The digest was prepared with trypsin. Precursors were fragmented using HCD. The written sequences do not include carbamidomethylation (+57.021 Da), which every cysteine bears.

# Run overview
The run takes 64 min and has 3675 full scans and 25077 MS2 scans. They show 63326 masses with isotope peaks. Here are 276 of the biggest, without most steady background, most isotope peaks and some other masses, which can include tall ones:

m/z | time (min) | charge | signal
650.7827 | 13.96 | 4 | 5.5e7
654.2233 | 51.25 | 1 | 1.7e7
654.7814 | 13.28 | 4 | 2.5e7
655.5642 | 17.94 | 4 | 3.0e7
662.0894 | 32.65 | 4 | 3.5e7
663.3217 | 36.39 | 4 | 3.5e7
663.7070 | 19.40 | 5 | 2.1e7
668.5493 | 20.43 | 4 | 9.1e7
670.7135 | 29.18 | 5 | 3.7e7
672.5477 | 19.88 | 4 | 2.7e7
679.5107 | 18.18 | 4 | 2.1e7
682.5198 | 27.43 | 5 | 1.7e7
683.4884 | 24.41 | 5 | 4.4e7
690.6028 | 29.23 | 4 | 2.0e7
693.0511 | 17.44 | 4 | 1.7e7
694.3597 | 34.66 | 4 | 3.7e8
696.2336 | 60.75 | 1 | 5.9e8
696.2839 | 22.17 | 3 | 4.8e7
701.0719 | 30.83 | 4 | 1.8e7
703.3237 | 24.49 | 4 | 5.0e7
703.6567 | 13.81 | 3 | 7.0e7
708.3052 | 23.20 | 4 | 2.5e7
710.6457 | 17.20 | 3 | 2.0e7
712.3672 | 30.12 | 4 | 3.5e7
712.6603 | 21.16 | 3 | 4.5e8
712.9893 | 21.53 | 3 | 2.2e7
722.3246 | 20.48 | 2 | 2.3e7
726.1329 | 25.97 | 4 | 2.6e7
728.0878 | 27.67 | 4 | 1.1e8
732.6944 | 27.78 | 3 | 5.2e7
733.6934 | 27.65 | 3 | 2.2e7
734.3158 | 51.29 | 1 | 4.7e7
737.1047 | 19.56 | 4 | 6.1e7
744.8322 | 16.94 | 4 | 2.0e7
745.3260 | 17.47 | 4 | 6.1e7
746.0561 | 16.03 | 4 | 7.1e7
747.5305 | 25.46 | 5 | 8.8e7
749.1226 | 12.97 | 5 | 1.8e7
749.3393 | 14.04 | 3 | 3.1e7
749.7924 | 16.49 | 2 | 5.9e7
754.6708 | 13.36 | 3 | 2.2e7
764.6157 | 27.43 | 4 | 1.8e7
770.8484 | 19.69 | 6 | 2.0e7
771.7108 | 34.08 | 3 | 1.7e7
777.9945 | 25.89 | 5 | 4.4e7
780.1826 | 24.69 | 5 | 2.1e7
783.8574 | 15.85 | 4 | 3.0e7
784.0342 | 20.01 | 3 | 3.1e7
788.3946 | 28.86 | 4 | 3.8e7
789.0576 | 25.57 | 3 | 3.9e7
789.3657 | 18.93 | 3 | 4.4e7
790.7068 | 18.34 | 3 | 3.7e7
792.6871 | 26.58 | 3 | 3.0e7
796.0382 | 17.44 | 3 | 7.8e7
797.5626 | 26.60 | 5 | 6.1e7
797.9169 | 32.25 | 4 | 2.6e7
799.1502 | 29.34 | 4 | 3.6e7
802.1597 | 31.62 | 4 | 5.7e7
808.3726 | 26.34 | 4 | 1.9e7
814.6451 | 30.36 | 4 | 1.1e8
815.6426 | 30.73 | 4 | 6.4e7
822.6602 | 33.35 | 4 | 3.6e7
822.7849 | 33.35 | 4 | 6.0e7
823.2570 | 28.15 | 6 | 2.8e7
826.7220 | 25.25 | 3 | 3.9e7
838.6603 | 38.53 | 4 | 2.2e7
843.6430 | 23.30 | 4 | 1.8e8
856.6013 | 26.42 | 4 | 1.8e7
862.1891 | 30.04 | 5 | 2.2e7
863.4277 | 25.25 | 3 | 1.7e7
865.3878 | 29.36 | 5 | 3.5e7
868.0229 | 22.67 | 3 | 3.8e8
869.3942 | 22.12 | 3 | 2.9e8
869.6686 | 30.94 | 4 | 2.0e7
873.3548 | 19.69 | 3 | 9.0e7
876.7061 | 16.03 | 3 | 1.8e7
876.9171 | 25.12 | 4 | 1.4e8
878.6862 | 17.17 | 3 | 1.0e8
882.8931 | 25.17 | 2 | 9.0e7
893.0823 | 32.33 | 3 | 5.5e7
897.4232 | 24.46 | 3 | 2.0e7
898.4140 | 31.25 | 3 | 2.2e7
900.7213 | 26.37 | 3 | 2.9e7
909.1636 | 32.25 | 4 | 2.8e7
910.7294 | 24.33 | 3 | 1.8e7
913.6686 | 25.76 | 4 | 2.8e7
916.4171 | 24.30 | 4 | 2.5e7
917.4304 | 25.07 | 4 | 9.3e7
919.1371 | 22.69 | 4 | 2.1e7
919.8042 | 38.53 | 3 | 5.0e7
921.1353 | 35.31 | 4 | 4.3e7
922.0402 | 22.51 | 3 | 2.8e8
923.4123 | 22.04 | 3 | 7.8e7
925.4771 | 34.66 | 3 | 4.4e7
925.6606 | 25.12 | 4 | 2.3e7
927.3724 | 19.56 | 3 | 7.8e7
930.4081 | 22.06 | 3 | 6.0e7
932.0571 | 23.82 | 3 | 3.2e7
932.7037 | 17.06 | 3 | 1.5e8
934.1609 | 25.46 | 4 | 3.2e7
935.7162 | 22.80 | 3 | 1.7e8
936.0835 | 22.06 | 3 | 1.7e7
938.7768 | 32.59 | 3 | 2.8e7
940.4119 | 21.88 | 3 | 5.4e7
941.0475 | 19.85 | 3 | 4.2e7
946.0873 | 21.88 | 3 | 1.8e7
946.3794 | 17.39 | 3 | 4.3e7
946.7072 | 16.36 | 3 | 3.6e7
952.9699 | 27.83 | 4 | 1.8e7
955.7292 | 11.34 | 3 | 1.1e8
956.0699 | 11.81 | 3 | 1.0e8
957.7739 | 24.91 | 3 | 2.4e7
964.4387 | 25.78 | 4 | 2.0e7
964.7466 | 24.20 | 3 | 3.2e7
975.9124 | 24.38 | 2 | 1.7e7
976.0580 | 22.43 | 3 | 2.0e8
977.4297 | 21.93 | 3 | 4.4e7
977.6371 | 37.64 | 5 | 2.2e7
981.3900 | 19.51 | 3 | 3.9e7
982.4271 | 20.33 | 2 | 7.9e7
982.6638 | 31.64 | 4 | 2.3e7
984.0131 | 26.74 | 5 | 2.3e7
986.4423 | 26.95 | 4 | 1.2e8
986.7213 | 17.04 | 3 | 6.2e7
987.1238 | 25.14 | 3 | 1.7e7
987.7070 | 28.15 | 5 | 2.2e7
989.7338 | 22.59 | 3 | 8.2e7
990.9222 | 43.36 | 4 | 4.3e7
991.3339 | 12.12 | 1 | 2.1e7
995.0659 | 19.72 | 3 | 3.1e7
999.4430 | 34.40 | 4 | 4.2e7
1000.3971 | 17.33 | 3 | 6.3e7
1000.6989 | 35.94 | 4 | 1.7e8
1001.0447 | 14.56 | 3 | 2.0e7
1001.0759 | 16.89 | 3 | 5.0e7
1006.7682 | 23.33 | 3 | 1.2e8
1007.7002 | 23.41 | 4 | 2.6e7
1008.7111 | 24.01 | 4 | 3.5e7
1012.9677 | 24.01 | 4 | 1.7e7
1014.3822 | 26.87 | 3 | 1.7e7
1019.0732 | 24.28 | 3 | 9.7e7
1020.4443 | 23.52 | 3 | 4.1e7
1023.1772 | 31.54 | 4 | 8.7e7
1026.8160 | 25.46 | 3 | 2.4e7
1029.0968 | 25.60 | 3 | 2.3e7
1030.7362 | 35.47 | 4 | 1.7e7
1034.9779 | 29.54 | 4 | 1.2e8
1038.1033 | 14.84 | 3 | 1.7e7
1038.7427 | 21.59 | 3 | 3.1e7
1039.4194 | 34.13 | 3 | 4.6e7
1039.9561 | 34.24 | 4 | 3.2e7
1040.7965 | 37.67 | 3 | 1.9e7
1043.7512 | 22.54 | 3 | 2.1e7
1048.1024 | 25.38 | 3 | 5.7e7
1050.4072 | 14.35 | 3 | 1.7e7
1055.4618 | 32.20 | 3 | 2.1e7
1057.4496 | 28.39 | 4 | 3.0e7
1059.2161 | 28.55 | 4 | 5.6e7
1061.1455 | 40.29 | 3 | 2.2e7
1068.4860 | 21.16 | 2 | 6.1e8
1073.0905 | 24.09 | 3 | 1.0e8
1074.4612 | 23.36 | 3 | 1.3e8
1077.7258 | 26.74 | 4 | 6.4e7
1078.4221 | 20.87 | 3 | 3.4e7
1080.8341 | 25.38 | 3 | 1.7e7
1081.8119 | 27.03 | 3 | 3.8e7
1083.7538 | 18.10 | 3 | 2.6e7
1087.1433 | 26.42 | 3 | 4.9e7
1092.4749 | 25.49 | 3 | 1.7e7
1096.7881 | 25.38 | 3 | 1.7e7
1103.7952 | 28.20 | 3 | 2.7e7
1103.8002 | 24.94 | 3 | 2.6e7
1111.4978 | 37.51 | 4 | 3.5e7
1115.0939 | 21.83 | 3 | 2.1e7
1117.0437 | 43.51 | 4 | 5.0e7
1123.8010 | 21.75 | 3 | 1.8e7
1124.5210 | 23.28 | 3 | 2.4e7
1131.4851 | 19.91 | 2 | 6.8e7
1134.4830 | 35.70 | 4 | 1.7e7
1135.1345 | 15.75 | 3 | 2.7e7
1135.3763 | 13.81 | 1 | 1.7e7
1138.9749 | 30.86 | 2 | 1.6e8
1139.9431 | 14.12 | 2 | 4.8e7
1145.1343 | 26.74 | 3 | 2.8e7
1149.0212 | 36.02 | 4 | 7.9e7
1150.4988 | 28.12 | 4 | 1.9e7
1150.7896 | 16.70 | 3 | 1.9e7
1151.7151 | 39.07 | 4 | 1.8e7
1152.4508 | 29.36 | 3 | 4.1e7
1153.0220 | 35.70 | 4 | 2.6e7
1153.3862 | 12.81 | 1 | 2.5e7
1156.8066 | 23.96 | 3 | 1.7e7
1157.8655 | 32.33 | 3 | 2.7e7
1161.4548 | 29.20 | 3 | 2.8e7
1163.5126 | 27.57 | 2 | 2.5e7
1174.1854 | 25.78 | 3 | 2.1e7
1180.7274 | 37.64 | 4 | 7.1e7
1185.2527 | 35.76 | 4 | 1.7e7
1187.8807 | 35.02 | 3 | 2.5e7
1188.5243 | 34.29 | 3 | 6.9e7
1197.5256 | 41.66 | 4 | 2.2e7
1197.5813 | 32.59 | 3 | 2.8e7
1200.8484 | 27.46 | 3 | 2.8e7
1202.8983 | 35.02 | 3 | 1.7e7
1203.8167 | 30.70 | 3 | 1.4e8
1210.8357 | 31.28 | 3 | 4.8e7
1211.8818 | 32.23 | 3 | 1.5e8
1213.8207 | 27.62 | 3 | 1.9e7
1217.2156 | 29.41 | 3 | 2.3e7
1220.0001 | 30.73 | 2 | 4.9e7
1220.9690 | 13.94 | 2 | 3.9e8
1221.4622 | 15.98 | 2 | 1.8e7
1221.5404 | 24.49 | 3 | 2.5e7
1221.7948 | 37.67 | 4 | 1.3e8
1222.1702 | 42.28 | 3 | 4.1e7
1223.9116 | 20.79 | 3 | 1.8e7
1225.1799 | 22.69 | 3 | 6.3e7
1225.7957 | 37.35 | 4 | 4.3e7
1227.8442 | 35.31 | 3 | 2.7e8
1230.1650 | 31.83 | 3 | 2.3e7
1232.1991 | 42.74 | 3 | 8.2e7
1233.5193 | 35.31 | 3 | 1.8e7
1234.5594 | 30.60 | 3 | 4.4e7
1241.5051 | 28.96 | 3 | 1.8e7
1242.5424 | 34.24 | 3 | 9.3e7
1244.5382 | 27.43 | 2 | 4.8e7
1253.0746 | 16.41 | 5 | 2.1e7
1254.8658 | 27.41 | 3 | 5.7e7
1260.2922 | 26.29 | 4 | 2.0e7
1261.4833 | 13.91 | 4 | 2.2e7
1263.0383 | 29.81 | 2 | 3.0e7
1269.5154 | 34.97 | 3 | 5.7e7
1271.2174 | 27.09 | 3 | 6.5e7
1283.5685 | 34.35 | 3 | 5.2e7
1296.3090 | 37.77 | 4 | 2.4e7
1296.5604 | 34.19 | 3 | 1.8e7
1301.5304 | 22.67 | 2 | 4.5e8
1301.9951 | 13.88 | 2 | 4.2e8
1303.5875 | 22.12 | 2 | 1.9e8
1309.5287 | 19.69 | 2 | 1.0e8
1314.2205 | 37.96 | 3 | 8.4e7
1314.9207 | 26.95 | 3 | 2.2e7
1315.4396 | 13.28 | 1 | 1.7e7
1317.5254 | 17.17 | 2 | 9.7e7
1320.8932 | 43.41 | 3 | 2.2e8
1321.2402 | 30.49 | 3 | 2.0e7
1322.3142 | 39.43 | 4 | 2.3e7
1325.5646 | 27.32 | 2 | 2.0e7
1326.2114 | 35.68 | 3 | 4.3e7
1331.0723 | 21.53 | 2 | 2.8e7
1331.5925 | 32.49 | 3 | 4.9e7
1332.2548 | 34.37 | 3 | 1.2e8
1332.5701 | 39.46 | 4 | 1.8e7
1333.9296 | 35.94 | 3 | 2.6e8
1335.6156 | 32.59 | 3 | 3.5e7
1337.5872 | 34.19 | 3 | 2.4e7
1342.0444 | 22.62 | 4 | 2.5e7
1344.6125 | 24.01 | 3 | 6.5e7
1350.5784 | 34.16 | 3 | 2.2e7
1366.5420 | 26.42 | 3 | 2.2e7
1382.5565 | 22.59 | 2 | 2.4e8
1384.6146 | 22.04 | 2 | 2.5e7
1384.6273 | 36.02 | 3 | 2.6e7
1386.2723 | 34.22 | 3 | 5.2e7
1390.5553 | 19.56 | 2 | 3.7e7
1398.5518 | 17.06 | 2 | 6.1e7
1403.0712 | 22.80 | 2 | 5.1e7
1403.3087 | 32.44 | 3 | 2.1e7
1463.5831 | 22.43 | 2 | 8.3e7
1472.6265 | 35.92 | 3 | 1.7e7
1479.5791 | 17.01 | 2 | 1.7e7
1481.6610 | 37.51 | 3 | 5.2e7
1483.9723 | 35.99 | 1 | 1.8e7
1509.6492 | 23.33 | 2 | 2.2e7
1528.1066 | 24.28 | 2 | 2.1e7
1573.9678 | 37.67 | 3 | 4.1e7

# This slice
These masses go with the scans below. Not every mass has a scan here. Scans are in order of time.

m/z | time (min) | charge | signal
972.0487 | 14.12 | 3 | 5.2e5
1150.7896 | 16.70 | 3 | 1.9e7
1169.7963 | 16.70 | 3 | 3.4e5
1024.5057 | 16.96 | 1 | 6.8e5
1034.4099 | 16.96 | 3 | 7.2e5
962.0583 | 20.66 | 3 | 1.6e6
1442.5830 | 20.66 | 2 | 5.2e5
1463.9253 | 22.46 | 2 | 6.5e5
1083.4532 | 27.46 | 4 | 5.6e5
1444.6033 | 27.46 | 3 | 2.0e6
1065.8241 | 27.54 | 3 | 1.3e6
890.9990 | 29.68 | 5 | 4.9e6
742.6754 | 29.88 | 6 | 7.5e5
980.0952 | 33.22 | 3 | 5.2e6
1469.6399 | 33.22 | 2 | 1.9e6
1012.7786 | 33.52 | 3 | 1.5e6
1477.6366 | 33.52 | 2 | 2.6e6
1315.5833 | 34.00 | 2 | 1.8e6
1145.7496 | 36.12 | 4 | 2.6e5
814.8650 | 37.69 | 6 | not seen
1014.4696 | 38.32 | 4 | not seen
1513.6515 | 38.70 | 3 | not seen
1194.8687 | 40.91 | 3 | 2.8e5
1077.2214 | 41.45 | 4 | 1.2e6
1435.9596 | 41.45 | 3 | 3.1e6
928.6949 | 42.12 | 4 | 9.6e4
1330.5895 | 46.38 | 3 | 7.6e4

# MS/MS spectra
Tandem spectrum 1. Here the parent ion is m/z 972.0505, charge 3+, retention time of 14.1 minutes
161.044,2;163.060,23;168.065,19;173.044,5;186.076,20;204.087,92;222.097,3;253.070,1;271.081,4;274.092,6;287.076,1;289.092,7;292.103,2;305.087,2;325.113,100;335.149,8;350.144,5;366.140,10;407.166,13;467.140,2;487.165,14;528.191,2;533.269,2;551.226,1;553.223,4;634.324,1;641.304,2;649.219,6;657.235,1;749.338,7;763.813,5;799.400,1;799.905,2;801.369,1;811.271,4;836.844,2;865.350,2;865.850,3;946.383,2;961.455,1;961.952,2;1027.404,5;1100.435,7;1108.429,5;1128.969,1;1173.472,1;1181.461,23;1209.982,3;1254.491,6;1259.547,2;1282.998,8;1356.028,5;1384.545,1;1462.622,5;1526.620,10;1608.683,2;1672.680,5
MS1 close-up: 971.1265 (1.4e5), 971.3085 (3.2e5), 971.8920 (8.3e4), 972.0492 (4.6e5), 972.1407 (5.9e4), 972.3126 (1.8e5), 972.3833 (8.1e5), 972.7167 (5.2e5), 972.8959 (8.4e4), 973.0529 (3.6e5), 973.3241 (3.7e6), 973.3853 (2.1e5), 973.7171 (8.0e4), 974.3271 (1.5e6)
Peak assignments: y2 (335.149); y4 (551.226); y6 (801.369); y9-NH3^2 (553.223); HexNAc-2H2O (168.065); HexNAc-H2O (186.076); HexNAc (204.087); HexHexNAc (366.140); Hex2HexNAc (528.191); Y1^2 (763.813); Y1+Fuc^2 (836.844); Y2^2 (865.350); Y3^2 (946.383); Y4^2 (1027.404); Y5^2 (1108.429); Y1 (1526.620); Y1+Fuc (1672.680); Y2^2+i (865.850)
Leading candidate: SNSSM[+15.9949]HITDCR, glycosylated (about 1591 Da of glycan, composition uncertain) (fairly confident)

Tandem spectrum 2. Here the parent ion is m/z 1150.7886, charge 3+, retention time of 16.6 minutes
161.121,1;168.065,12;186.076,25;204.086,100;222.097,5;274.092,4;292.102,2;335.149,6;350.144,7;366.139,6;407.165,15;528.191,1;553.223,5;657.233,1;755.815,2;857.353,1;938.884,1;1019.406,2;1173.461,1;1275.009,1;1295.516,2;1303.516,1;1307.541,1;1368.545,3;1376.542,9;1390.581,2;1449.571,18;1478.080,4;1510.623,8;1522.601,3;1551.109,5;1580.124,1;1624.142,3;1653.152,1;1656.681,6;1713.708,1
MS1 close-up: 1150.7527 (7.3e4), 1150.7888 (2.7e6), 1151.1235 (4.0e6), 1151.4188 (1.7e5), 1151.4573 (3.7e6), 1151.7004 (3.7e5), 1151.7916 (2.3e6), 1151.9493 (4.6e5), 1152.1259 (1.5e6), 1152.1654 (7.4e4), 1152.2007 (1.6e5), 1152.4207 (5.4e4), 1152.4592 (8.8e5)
Peak assignments: none made
Leading candidate: no peptide assigned

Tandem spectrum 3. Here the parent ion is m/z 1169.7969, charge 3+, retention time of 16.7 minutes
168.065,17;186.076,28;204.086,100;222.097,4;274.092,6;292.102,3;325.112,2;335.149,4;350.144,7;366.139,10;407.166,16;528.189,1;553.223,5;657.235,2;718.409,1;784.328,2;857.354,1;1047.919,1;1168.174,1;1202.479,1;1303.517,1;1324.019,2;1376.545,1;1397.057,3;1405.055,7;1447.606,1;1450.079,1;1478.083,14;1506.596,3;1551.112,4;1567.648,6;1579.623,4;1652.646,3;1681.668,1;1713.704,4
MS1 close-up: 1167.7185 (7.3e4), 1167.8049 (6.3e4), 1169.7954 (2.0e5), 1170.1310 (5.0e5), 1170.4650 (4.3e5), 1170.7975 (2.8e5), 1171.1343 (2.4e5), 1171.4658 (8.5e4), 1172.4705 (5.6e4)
Peak assignments: none made
Leading candidate: no reliable match

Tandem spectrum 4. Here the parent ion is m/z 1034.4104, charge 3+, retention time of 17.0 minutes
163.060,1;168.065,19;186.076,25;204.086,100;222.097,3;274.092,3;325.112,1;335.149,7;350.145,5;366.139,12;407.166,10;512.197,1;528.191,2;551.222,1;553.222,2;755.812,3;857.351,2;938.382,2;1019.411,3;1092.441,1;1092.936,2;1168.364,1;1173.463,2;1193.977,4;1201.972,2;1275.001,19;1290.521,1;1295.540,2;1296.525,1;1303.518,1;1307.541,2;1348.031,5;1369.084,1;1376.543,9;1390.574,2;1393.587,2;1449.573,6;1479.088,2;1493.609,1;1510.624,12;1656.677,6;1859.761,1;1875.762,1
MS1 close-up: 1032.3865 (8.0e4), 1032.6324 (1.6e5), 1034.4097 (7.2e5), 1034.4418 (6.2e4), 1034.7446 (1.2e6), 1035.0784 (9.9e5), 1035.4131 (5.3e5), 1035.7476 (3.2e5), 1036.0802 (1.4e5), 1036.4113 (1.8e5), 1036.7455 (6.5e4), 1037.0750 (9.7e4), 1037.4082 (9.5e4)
Peak assignments: y2 (335.149); y4 (551.222); HexNAc-2H2O (168.065); HexNAc-H2O (186.076); HexNAc (204.086); HexHexNAc (366.139); HexHexNAcFuc (512.197); Hex2HexNAc (528.191); Y1^2 (755.812); Y2^2 (857.351); Y3^2 (938.382); Y4^2 (1019.411); Y0 (1307.541); Y1 (1510.624); Y1+Fuc (1656.677); Y2+Fuc (1859.761); Y3 (1875.762)
Leading candidate: SNSSMHITDCR with an N-glycan of about 1794 Da, composition not settled (fairly confident)

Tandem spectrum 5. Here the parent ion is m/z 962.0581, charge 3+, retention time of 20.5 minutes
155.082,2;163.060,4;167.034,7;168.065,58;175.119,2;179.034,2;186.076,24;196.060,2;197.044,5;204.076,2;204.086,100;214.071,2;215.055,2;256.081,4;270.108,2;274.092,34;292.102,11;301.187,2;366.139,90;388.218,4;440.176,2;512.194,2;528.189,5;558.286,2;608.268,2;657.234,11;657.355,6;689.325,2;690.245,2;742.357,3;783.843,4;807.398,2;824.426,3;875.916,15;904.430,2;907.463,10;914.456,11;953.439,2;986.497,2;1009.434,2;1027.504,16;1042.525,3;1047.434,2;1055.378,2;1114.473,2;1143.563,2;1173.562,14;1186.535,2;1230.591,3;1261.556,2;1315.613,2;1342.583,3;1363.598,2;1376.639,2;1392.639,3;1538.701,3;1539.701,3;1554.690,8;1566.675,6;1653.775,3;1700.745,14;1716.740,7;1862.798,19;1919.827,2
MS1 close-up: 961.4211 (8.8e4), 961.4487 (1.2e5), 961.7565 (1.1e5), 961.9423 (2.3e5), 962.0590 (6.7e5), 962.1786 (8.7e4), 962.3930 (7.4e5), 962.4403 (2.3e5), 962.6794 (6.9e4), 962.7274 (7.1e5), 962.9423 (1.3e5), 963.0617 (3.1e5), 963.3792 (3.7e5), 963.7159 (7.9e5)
Peak assignments: none made
Leading candidate: no reliable match

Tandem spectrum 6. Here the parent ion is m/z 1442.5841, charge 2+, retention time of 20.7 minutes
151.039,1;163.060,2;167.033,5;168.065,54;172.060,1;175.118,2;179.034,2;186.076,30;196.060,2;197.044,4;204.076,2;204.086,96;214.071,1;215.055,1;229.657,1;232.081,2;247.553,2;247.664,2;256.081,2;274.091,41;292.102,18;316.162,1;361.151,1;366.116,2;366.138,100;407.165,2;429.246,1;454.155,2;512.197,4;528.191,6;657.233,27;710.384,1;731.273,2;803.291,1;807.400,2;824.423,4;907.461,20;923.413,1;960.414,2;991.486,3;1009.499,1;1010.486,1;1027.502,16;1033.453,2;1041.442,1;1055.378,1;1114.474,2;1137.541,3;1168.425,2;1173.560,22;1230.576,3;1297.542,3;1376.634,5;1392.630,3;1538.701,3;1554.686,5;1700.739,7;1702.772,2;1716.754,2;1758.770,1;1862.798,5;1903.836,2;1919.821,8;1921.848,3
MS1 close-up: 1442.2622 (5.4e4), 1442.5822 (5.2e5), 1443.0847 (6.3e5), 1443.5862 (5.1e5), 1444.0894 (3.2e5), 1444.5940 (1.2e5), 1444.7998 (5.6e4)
Peak assignments: y1 (175.118); y6 (710.384); y3-NH3 (316.162); y4-NH3 (429.246); b3-H2O (361.151); HexNAc-2H2O (168.065); HexNAc-H2O (186.076); HexNAc (204.086); NeuAc-H2O (274.091); NeuAc (292.102); HexHexNAc (366.138); HexHexNAcFuc (512.197); Hex2HexNAc (528.191); HexHexNAcNeuAc (657.233); Y0 (824.423); Y1 (1027.502); Y1+Fuc (1173.560); Y2 (1230.576); Y2+Fuc (1376.634); Y3 (1392.630); Y4 (1554.686); Y5 (1716.754)
Leading candidate: N[+2059.7349]YTLTGR (fairly confident)

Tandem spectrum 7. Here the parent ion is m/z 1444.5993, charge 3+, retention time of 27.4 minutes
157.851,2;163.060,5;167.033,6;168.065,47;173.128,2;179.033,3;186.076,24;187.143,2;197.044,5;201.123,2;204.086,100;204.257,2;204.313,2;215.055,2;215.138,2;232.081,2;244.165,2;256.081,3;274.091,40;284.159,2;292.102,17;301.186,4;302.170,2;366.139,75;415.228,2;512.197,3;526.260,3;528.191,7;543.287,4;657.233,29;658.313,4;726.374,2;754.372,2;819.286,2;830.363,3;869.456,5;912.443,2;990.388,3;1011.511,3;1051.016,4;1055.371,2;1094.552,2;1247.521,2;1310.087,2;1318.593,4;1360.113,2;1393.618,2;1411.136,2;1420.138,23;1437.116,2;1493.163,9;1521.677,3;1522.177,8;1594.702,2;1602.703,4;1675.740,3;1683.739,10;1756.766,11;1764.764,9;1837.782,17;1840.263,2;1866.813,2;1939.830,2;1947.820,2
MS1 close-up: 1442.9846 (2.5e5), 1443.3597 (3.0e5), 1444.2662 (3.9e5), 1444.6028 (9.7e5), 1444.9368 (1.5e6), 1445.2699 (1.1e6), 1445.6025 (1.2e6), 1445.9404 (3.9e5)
Peak assignments: y2 (244.165); y3 (301.186); y4 (415.228); y5 (543.287); y6 (658.313); y8 (830.363); y9 (990.388); y12 (1247.521); b2 (201.123); b3 (302.170); b7 (754.372); b9 (912.443); b10 (1011.511); y5-NH3 (526.260); b3-H2O (284.159); b11-H2O (1094.552); a2 (173.128); a7 (726.374); HexNAc-2H2O (168.065); HexNAc-H2O (186.076); HexNAc (204.086); NeuAc-H2O (274.091); NeuAc (292.102); HexHexNAc (366.139); HexHexNAcFuc (512.197); Hex2HexNAc (528.191); HexHexNAcNeuAc (657.233); Y0^2 (1318.593); Y1^2 (1420.138); Y1+Fuc^2 (1493.163); Y2^2 (1521.677); Y2+Fuc^2 (1594.702); Y3^2 (1602.703); Y4^2 (1683.739); Y5^2 (1764.764); int TI-CO (187.143); int TI (215.138); Y2^2+i (1522.177)
Leading candidate: TVTISDHGTVTYN[+1694.6027]GSICGDDQNGPK with an M+1 precursor (fairly confident)

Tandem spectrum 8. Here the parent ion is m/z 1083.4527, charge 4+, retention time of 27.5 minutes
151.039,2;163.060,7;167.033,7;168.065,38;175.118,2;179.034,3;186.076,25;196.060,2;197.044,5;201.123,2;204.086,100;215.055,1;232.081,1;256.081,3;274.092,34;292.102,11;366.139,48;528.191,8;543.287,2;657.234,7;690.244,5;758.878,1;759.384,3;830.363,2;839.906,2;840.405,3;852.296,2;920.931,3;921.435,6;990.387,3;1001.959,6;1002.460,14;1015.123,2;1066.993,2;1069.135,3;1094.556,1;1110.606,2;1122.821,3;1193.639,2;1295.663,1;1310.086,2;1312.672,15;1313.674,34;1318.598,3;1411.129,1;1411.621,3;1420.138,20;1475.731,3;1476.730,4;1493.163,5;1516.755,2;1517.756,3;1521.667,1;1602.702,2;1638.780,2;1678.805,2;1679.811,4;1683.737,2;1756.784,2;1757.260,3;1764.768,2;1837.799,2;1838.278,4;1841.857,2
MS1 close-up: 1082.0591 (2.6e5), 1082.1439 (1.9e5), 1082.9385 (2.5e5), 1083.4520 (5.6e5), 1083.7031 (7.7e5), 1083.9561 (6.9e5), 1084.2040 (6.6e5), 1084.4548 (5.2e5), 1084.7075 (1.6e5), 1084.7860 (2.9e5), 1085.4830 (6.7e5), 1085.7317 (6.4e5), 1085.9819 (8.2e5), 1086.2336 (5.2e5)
Peak assignments: none made
Leading candidate: unidentified

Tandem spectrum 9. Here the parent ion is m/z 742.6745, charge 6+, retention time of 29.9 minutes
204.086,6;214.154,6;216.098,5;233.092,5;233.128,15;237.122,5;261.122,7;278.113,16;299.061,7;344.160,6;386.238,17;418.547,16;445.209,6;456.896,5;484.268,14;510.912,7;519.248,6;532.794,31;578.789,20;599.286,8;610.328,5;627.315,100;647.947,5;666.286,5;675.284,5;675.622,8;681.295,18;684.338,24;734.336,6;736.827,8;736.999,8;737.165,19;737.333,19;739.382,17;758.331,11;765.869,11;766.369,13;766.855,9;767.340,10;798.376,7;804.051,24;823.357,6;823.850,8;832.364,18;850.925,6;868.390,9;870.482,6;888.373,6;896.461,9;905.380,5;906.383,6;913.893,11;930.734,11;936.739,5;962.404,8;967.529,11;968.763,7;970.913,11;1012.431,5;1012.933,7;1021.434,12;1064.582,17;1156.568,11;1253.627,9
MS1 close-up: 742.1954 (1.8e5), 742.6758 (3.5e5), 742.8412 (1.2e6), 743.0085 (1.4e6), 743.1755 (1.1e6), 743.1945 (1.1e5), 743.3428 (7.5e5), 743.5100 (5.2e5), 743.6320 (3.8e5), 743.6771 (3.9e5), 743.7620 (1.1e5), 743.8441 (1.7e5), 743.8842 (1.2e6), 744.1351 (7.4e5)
Peak assignments: y4 (386.238); y6 (610.328); y9 (896.461); y11 (1156.568); y11^2 (578.789); y12 (1253.627); y12^2 (627.315); y12^3 (418.547); y13^2 (684.338); y14^2 (765.869); y14^3 (510.912); y16^2 (850.925); y22^3 (804.051); b14^2 (832.364); b15^2 (913.893); b16^2 (970.913); b17^2 (1021.434); b17^3 (681.295); b24^3 (936.739); b13-NH3^2 (758.331); b14-H2O^2 (823.357); b14-NH3^2 (823.850); b15-NH3^2 (905.380); b16-NH3^2 (962.404); b17-H2O^2 (1012.431); b17-NH3^2 (1012.933); a2 (214.154); int NT (216.098); int PY-CO (233.128); int PY (261.122); int YN (278.113); int PPYS (445.209); y14^2+i (766.369)
Leading candidate: QIHMVHKPDDDTDMYNTPYTYNAGLYNPPYSAQSHPAAK (fairly confident)

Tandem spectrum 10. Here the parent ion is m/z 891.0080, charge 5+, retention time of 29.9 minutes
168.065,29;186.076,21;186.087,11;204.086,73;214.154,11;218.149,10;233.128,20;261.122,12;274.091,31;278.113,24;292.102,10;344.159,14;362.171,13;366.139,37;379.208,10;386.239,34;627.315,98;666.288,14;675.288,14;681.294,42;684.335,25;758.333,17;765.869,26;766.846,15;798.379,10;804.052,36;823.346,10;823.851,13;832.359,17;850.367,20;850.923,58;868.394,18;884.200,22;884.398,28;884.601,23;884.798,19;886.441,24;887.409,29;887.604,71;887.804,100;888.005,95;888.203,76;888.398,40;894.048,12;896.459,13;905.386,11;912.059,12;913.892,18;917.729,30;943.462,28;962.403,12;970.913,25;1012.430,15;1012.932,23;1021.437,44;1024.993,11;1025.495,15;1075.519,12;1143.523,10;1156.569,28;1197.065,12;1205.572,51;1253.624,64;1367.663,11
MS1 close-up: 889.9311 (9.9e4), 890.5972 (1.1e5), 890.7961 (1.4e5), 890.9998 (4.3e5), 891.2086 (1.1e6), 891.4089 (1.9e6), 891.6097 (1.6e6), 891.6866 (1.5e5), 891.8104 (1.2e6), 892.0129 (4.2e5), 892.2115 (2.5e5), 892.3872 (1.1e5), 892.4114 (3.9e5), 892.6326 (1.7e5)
Same neutral mass as scan 9, in a different charge state and at about the same time. Recurring here: that scan's y9, y11, y12, y12^2, y13^2, y14^2, y16^2 and y22^3.
Peak assignments: y2 (218.149); y4 (386.239); y9 (896.459); y11 (1156.569); y12 (1253.624); y12^2 (627.315); y13 (1367.663); y13^2 (684.335); y14^2 (765.869); y16^2 (850.923); y17^2 (886.441); y18^2 (943.462); y19^2 (1024.993); y20^2 (1075.519); y22^2 (1205.572); y22^3 (804.052); b3 (379.208); b13^2 (766.846); b14^2 (832.359); b15^2 (913.892); b16^2 (970.913); b17^2 (1021.437); b17^3 (681.294); b22^3 (894.048); b23^3 (917.729); y22-NH3^2 (1197.065); b13-NH3^2 (758.333); b14-NH3^2 (823.851); b15-NH3^2 (905.386); b16-NH3^2 (962.403); b17-H2O^2 (1012.430); b17-NH3^2 (1012.932); a2 (214.154); prec-H2O^5 (887.409); prec-NH3^5 (887.604); int NA (186.087); int PY-CO (233.128); int PY (261.122); int YN (278.113); int TPY-H2O (344.159); int TPY (362.171); prec-NH3^5+i (887.804); prec-NH3^5+2i (888.005); prec-NH3^5+3i (888.203); y19^2+i (1025.495)
Leading candidate: QIHMVHKPDDDTDMYNTPYTYNAGLYNPPYSAQSHPAAK (fairly confident)

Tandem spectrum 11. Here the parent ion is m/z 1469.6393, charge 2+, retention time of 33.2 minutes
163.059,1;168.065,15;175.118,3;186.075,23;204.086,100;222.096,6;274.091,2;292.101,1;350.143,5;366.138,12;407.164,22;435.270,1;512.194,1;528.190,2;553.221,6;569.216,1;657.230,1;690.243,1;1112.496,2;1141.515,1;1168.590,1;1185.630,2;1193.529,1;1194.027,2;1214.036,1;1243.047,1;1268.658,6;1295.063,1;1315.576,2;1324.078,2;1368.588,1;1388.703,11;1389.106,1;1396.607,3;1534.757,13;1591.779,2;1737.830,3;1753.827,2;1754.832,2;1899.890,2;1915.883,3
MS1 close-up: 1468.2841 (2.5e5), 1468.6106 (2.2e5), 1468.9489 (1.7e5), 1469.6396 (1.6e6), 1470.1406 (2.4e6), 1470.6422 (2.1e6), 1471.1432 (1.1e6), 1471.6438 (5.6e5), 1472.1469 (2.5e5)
Peak assignments: y1 (175.118); y3 (435.270); HexNAc-2H2O (168.065); HexNAc-H2O (186.075); HexNAc (204.086); HexHexNAc (366.138); HexHexNAcFuc (512.194); Hex2HexNAc (528.190); Y0 (1185.630); Y1 (1388.703); Y1+Fuc (1534.757); Y2 (1591.779); Y2+Fuc (1737.830); Y3 (1753.827); Y4 (1915.883); Y3+i (1754.832)
Leading candidate: SYNVTSVLFR with an N-glycan of about 1753 Da, composition not settled (fairly confident)

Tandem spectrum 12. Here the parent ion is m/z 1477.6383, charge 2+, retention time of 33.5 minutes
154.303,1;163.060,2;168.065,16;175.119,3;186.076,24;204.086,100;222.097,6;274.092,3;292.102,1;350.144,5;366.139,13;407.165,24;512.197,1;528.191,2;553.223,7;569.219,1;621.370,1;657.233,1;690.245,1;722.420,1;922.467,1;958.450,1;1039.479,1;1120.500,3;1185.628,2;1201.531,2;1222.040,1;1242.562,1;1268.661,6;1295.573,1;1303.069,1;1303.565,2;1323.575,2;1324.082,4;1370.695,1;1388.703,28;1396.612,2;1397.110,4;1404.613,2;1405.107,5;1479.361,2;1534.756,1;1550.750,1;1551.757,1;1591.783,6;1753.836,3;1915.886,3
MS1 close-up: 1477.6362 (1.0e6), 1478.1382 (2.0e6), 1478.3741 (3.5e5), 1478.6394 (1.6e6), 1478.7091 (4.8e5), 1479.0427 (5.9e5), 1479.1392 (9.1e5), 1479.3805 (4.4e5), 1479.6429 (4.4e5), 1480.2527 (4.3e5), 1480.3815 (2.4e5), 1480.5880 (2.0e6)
Peak assignments: y1 (175.119); y5 (621.370); y6 (722.420); HexNAc-2H2O (168.065); HexNAc-H2O (186.076); HexNAc (204.086); HexHexNAc (366.139); HexHexNAcFuc (512.197); Hex2HexNAc (528.191); Y4^2 (958.450); Y5^2 (1039.479); Y0 (1185.628); Y1 (1388.703); Y1+Fuc (1534.756); Y2 (1591.783); Y3 (1753.836); Y4 (1915.886)
Leading candidate: SYNVTSVLFR with an N-glycan of about 1769 Da, composition not settled (fairly confident)

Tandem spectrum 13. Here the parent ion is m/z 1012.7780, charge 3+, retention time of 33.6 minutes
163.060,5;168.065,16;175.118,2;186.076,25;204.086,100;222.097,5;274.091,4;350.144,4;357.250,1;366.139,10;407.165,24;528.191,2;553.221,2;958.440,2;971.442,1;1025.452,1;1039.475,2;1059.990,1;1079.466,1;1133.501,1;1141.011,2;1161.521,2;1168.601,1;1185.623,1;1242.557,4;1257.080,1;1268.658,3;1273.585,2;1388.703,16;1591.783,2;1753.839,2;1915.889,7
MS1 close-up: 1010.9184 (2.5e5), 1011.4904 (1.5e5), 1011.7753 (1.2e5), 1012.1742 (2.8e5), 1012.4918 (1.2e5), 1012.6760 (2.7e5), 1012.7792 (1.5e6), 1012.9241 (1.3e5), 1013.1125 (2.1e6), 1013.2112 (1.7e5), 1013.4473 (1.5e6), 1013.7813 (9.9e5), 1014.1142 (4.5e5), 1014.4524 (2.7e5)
Peak assignments: none made
Leading candidate: unidentified

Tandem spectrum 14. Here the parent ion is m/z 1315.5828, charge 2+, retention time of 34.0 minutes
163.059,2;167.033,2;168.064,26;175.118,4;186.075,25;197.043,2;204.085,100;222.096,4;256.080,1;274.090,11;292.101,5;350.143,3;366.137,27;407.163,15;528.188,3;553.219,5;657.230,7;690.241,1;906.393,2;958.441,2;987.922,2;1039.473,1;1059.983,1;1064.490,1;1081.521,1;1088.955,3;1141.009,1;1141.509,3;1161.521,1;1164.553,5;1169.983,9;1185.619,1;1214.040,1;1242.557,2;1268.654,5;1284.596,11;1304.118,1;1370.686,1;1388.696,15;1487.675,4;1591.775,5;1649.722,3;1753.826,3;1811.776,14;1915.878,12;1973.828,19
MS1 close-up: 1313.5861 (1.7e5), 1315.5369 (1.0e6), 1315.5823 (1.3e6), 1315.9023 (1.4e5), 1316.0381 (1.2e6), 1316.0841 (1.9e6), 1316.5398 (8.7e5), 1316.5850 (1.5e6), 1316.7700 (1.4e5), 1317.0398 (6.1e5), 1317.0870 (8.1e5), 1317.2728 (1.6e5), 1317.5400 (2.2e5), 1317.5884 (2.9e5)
Peak assignments: none made
Leading candidate: no peptide assigned

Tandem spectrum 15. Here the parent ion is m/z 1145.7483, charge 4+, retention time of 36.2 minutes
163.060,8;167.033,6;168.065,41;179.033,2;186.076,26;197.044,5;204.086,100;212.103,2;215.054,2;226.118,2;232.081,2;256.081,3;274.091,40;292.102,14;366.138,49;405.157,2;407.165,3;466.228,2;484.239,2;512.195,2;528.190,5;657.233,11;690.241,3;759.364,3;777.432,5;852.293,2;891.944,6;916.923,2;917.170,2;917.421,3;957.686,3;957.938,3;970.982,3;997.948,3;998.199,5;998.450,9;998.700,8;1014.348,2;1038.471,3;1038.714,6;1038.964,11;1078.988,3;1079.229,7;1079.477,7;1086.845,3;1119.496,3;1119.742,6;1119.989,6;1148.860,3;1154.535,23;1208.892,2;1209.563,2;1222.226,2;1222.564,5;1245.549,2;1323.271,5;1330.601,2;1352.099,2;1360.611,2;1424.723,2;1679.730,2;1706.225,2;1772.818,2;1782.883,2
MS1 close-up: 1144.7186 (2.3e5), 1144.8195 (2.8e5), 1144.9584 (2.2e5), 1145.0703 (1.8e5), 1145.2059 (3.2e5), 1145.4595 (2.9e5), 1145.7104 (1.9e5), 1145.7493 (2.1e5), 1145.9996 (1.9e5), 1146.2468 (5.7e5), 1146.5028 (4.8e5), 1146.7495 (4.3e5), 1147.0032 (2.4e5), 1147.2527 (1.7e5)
Peak assignments: none made
Leading candidate: not identified

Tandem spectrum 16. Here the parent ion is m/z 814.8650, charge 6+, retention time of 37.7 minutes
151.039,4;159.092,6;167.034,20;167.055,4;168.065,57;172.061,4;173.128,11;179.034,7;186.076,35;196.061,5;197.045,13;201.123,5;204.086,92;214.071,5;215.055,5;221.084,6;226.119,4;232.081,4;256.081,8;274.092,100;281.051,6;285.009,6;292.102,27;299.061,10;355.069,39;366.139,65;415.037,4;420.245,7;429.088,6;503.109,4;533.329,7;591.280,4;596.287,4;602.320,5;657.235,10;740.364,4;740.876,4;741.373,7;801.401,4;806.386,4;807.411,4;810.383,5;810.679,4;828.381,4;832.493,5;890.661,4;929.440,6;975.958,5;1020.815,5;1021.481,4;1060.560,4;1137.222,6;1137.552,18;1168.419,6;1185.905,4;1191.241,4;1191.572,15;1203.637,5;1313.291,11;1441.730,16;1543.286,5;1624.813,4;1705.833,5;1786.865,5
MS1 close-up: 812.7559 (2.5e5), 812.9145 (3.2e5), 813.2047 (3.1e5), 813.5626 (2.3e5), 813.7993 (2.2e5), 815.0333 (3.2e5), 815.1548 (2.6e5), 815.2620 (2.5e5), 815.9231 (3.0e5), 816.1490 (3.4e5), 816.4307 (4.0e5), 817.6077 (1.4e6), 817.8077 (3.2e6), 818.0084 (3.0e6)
Peak assignments: y4 (420.245); y5 (533.329); y7 (832.493); y10 (1203.637); y10^2 (602.320); b9 (1021.481); y2-NH3 (201.123); HexNAc-2H2O (168.065); HexNAc-H2O (186.076); HexNAc (204.086); NeuAc-H2O (274.092); NeuAc (292.102); HexHexNAc (366.139); HexHexNAcNeuAc (657.235); Y4^3 (1137.222); Y5^3 (1191.241); Y1^2 (1441.730); Y2^2 (1543.286); Imm-W (159.092); Y4^3+i (1137.552); Y5^3+i (1191.572)
Leading candidate: MVSHHN[+2204.7724]LTTGATLINEQWLLTTAK (fairly confident)

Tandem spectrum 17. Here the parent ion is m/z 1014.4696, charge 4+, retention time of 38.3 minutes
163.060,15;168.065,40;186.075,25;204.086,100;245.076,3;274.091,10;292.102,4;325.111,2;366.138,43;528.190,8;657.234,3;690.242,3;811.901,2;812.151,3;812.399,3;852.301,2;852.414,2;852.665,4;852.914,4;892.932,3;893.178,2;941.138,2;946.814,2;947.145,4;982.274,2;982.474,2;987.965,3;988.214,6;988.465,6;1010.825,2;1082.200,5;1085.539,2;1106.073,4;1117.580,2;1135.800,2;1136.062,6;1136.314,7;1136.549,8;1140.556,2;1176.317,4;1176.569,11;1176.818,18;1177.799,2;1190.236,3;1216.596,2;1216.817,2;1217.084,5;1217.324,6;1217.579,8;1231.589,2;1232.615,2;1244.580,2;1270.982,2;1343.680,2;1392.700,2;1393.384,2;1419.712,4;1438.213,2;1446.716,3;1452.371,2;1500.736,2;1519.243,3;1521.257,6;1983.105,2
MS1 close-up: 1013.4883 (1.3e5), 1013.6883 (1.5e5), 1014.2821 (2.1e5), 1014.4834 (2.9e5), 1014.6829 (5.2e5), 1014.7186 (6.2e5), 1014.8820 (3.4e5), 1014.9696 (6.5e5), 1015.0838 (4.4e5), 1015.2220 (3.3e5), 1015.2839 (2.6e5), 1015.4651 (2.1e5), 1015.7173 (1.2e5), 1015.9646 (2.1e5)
Peak assignments: none made
Leading candidate: unidentified

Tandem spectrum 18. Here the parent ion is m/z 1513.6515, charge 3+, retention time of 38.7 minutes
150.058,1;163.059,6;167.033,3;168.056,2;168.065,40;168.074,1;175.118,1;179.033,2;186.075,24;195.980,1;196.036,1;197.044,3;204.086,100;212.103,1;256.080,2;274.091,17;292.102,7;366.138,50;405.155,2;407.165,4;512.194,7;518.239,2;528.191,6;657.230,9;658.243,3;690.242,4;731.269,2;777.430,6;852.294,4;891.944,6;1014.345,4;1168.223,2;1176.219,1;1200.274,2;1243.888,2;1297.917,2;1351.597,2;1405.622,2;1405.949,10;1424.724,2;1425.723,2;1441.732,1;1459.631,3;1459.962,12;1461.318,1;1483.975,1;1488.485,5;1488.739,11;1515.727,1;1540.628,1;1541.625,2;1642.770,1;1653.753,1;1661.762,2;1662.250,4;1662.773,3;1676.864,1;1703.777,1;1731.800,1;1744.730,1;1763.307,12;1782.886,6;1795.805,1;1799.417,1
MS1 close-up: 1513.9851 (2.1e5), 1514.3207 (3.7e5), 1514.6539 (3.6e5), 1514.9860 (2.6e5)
Peak assignments: none made
Leading candidate: none found

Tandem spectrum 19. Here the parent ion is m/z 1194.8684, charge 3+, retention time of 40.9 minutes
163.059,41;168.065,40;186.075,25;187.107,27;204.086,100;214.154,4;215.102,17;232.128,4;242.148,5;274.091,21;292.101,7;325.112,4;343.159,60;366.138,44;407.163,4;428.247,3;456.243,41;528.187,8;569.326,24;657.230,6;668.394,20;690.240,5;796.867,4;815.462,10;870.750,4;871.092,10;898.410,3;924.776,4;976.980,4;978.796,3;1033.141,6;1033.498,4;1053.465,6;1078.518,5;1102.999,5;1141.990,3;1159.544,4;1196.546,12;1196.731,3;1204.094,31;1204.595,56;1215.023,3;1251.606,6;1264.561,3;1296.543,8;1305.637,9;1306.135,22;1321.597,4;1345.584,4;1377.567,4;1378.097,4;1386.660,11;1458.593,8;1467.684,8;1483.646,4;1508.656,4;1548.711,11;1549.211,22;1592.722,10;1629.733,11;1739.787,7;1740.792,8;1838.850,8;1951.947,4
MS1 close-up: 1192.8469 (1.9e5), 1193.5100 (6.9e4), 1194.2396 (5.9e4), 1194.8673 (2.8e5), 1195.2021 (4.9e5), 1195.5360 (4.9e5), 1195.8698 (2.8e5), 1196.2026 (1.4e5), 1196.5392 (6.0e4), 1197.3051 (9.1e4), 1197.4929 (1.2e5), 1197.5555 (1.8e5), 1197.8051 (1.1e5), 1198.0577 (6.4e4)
Peak assignments: b2 (215.102); b3 (343.159); b4 (456.243); b5 (569.326); b6 (668.394); b7 (815.462); a2 (187.107); a4 (428.247); HexNAc-2H2O (168.065); HexNAc-H2O (186.075); HexNAc (204.086); HexHexNAc (366.138); Hex2HexNAc (528.187); Y2^3 (870.750); Y3^3 (924.776); Y4^3 (978.796); Y1^2 (1204.094); Y2^2 (1305.637); Y3^2 (1386.660); Y4^2 (1467.684); Y5^2 (1548.711); int QI-CO (214.154); int QI (242.148); Y2^3+i (871.092); Y1^2+i (1204.595); Y2^2+i (1306.135); Y5^2+i (1549.211)
Leading candidate: DVQIIVFPEDGIHGFNFTR carrying about 1378 Da of N-glycan of unsettled composition (fairly confident)

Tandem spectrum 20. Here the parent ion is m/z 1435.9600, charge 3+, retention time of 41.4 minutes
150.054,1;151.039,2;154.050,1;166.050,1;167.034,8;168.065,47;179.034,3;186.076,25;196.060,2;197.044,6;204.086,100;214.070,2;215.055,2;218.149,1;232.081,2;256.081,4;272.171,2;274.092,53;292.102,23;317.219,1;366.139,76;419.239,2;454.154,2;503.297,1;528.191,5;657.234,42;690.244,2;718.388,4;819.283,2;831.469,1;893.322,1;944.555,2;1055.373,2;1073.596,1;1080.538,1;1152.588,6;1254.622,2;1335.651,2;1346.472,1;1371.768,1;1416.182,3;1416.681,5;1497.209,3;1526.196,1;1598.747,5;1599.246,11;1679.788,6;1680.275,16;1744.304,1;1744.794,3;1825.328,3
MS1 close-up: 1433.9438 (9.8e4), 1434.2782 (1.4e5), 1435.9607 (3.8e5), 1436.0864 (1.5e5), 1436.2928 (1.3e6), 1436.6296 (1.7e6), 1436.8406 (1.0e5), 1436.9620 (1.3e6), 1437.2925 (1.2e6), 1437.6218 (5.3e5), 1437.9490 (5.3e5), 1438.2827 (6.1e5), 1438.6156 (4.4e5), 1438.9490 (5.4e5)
Peak assignments: y2 (218.149); y3 (317.219); y4 (503.297); y6 (718.388); y7 (831.469); y8 (944.555); y9 (1073.596); y12 (1371.768); HexNAc-2H2O (168.065); HexNAc-H2O (186.076); HexNAc (204.086); NeuAc-H2O (274.092); NeuAc (292.102); HexHexNAc (366.139); Hex2HexNAc (528.191); HexHexNAcNeuAc (657.234); Y1^2 (1152.588); Y4^2 (1416.182); Y5^2 (1497.209); Y4^2+i (1416.681)
Leading candidate: VLSN[+2204.7724]NSDANLELINTWVAK (fairly confident)

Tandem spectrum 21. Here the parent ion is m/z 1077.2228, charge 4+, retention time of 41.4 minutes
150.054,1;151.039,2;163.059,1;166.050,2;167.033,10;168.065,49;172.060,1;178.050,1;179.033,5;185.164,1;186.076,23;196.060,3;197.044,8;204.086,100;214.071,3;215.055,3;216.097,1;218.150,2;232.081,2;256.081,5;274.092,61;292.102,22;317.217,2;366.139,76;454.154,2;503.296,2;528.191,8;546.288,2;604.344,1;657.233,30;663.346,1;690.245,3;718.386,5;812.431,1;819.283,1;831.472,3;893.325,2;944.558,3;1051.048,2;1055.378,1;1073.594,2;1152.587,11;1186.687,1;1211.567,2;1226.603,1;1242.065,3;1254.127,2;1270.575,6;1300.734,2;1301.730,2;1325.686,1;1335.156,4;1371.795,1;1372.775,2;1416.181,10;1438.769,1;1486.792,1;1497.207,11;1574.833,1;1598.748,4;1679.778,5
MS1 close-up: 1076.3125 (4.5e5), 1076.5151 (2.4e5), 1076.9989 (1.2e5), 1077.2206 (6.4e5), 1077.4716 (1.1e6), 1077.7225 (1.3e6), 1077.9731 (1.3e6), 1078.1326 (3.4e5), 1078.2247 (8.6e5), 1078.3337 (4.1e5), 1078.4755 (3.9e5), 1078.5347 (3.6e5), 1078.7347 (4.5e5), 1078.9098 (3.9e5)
Peak assignments: y2 (218.150); y3 (317.217); y4 (503.296); y5 (604.344); y6 (718.386); y7 (831.472); y8 (944.558); y9 (1073.594); y10 (1186.687); y11 (1300.734); y13 (1486.792); a2 (185.164); HexNAc-2H2O (168.065); HexNAc-H2O (186.076); HexNAc (204.086); NeuAc-H2O (274.092); NeuAc (292.102); HexHexNAc (366.139); Hex2HexNAc (528.191); HexHexNAcNeuAc (657.233); Y0^2 (1051.048); Y1^2 (1152.587); Y2^2 (1254.127); Y3^2 (1335.156); Y4^2 (1416.181); Y5^2 (1497.207); int NT (216.097); y11+i (1301.730)
Leading candidate: VLSN[+2204.7724]NSDANLELINTWVAK (fairly confident)

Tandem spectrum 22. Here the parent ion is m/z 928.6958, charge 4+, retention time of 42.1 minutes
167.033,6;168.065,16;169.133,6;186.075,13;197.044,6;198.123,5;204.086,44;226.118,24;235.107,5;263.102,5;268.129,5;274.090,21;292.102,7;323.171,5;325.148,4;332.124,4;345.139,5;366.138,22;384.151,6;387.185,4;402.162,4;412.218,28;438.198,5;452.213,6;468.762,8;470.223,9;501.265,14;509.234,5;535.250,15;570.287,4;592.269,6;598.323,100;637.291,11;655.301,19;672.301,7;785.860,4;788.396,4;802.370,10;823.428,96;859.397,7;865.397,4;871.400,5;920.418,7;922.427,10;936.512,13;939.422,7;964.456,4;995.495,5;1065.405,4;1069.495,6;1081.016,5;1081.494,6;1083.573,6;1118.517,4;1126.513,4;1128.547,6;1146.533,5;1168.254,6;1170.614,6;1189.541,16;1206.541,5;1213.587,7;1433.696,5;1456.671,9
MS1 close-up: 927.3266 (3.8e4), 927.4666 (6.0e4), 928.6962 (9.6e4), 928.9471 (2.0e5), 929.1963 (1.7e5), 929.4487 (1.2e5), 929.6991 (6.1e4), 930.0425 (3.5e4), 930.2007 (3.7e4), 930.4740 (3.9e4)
Peak assignments: y4 (501.265); y5 (598.323); y7 (823.428); y7^2 (412.218); y8 (936.512); y8^2 (468.762); y9 (1083.573); y10 (1170.614); y21^2 (1128.547); y23^2 (1213.587); b4 (345.139); b5 (402.162); b8 (655.301); b10 (865.397); b11 (922.427); b14 (1189.541); b17 (1456.671); y3-NH3 (387.185); b5-H2O (384.151); b8-H2O (637.291); int PQ-CO (198.123); int PQ (226.118); int FS (235.107); int FD (263.102); int GP[+15.9949]P (268.129); int PQP (323.171); int GP[+15.9949]PG (325.148); int P[+15.9949]GPP[+15.9949]G (438.198); int PPQE (452.213); int P[+15.9949]PGPP[+15.9949]G (535.250)
Leading candidate: TGDAGPVGP[+15.9949]PGPP[+15.9949]GPP[+15.9949]GP[+15.9949]PGPPSAGFDFSFLPQPPQEK (doubtful); else TGDAGPVGPP[+15.9949]GPP[+15.9949]GP[+15.9949]PGP[+15.9949]PGPPSAGFDFSFLPQPPQEK (doubtful); else TGDAGPVGP[+15.9949]PGPP[+15.9949]GP[+15.9949]PGPP[+15.9949]GPPSAGFDFSFLPQPPQEK (doubtful)
The fragments leave the site open.

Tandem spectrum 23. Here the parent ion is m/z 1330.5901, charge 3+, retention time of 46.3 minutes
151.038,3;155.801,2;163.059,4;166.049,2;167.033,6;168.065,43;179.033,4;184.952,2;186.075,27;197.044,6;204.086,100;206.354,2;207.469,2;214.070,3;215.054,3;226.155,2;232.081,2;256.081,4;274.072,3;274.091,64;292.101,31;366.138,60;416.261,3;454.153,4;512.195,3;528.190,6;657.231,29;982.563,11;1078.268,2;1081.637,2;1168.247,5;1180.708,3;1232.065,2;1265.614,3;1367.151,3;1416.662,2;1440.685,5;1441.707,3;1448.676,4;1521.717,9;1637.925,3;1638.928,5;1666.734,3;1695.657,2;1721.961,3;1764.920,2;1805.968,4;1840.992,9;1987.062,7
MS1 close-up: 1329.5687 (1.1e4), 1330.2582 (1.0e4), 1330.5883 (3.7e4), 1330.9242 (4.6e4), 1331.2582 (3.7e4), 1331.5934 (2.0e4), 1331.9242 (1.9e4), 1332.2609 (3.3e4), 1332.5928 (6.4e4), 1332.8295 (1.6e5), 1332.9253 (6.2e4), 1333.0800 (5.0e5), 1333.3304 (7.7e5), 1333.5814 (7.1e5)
Peak assignments: y3 (416.261); y8 (982.563); y9 (1081.637); y10 (1180.708); HexNAc-2H2O (168.065); HexNAc-H2O (186.075); HexNAc (204.086); NeuAc-H2O (274.091); NeuAc (292.101); HexHexNAc (366.138); HexHexNAcFuc (512.195); Hex2HexNAc (528.190); HexHexNAcNeuAc (657.231); Y5^2 (1265.614); Y0 (1637.925); Y1 (1840.992); Y1+Fuc (1987.062); Y0+i (1638.928)
Leading candidate: N[+2350.8304]LTEVVPQLLDQLR with an M+1 precursor (fairly confident)

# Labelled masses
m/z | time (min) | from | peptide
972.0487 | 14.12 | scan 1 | SNSSM[+15.9949]HITDCR plus an N-glycan near 1591 Da; its composition is open
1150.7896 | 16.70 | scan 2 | unlabelled
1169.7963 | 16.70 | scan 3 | unlabelled
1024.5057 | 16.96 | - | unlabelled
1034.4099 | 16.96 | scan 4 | SNSSMHITDCR carrying about 1794 Da of N-glycan of unsettled composition
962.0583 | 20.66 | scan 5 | unlabelled
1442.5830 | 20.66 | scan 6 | N[+2059.7349]YTLTGR
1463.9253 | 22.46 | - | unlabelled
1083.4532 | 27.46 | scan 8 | unlabelled
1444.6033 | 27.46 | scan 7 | TVTISDHGTVTYN[+1694.6027]GSICGDDQNGPK with an M+1 precursor
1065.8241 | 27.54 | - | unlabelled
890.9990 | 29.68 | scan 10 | QIHMVHKPDDDTDMYNTPYTYNAGLYNPPYSAQSHPAAK
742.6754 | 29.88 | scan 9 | QIHMVHKPDDDTDMYNTPYTYNAGLYNPPYSAQSHPAAK
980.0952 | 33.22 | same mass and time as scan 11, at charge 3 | SYNVTSVLFR with an N-glycan of about 1753 Da, composition not settled
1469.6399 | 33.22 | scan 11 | SYNVTSVLFR plus an N-glycan near 1753 Da; its composition is open
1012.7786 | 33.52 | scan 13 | unlabelled
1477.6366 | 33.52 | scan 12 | SYNVTSVLFR plus an N-glycan near 1769 Da; its composition is open
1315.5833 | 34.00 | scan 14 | unlabelled
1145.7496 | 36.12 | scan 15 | unlabelled
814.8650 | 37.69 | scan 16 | MVSHHN[+2204.7724]LTTGATLINEQWLLTTAK
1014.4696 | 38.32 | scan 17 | unlabelled
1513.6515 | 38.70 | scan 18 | unlabelled
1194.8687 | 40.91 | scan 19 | DVQIIVFPEDGIHGFNFTR with an N-glycan of about 1378 Da, composition not settled
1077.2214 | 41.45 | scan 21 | VLSN[+2204.7724]NSDANLELINTWVAK
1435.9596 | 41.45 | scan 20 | VLSN[+2204.7724]NSDANLELINTWVAK
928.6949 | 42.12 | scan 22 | TGDAGPVGP[+15.9949]PGPP[+15.9949]GPP[+15.9949]GP[+15.9949]PGPPSAGFDFSFLPQPPQEK (only a guess)
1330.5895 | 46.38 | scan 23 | N[+2350.8304]LTEVVPQLLDQLR with an M+1 precursor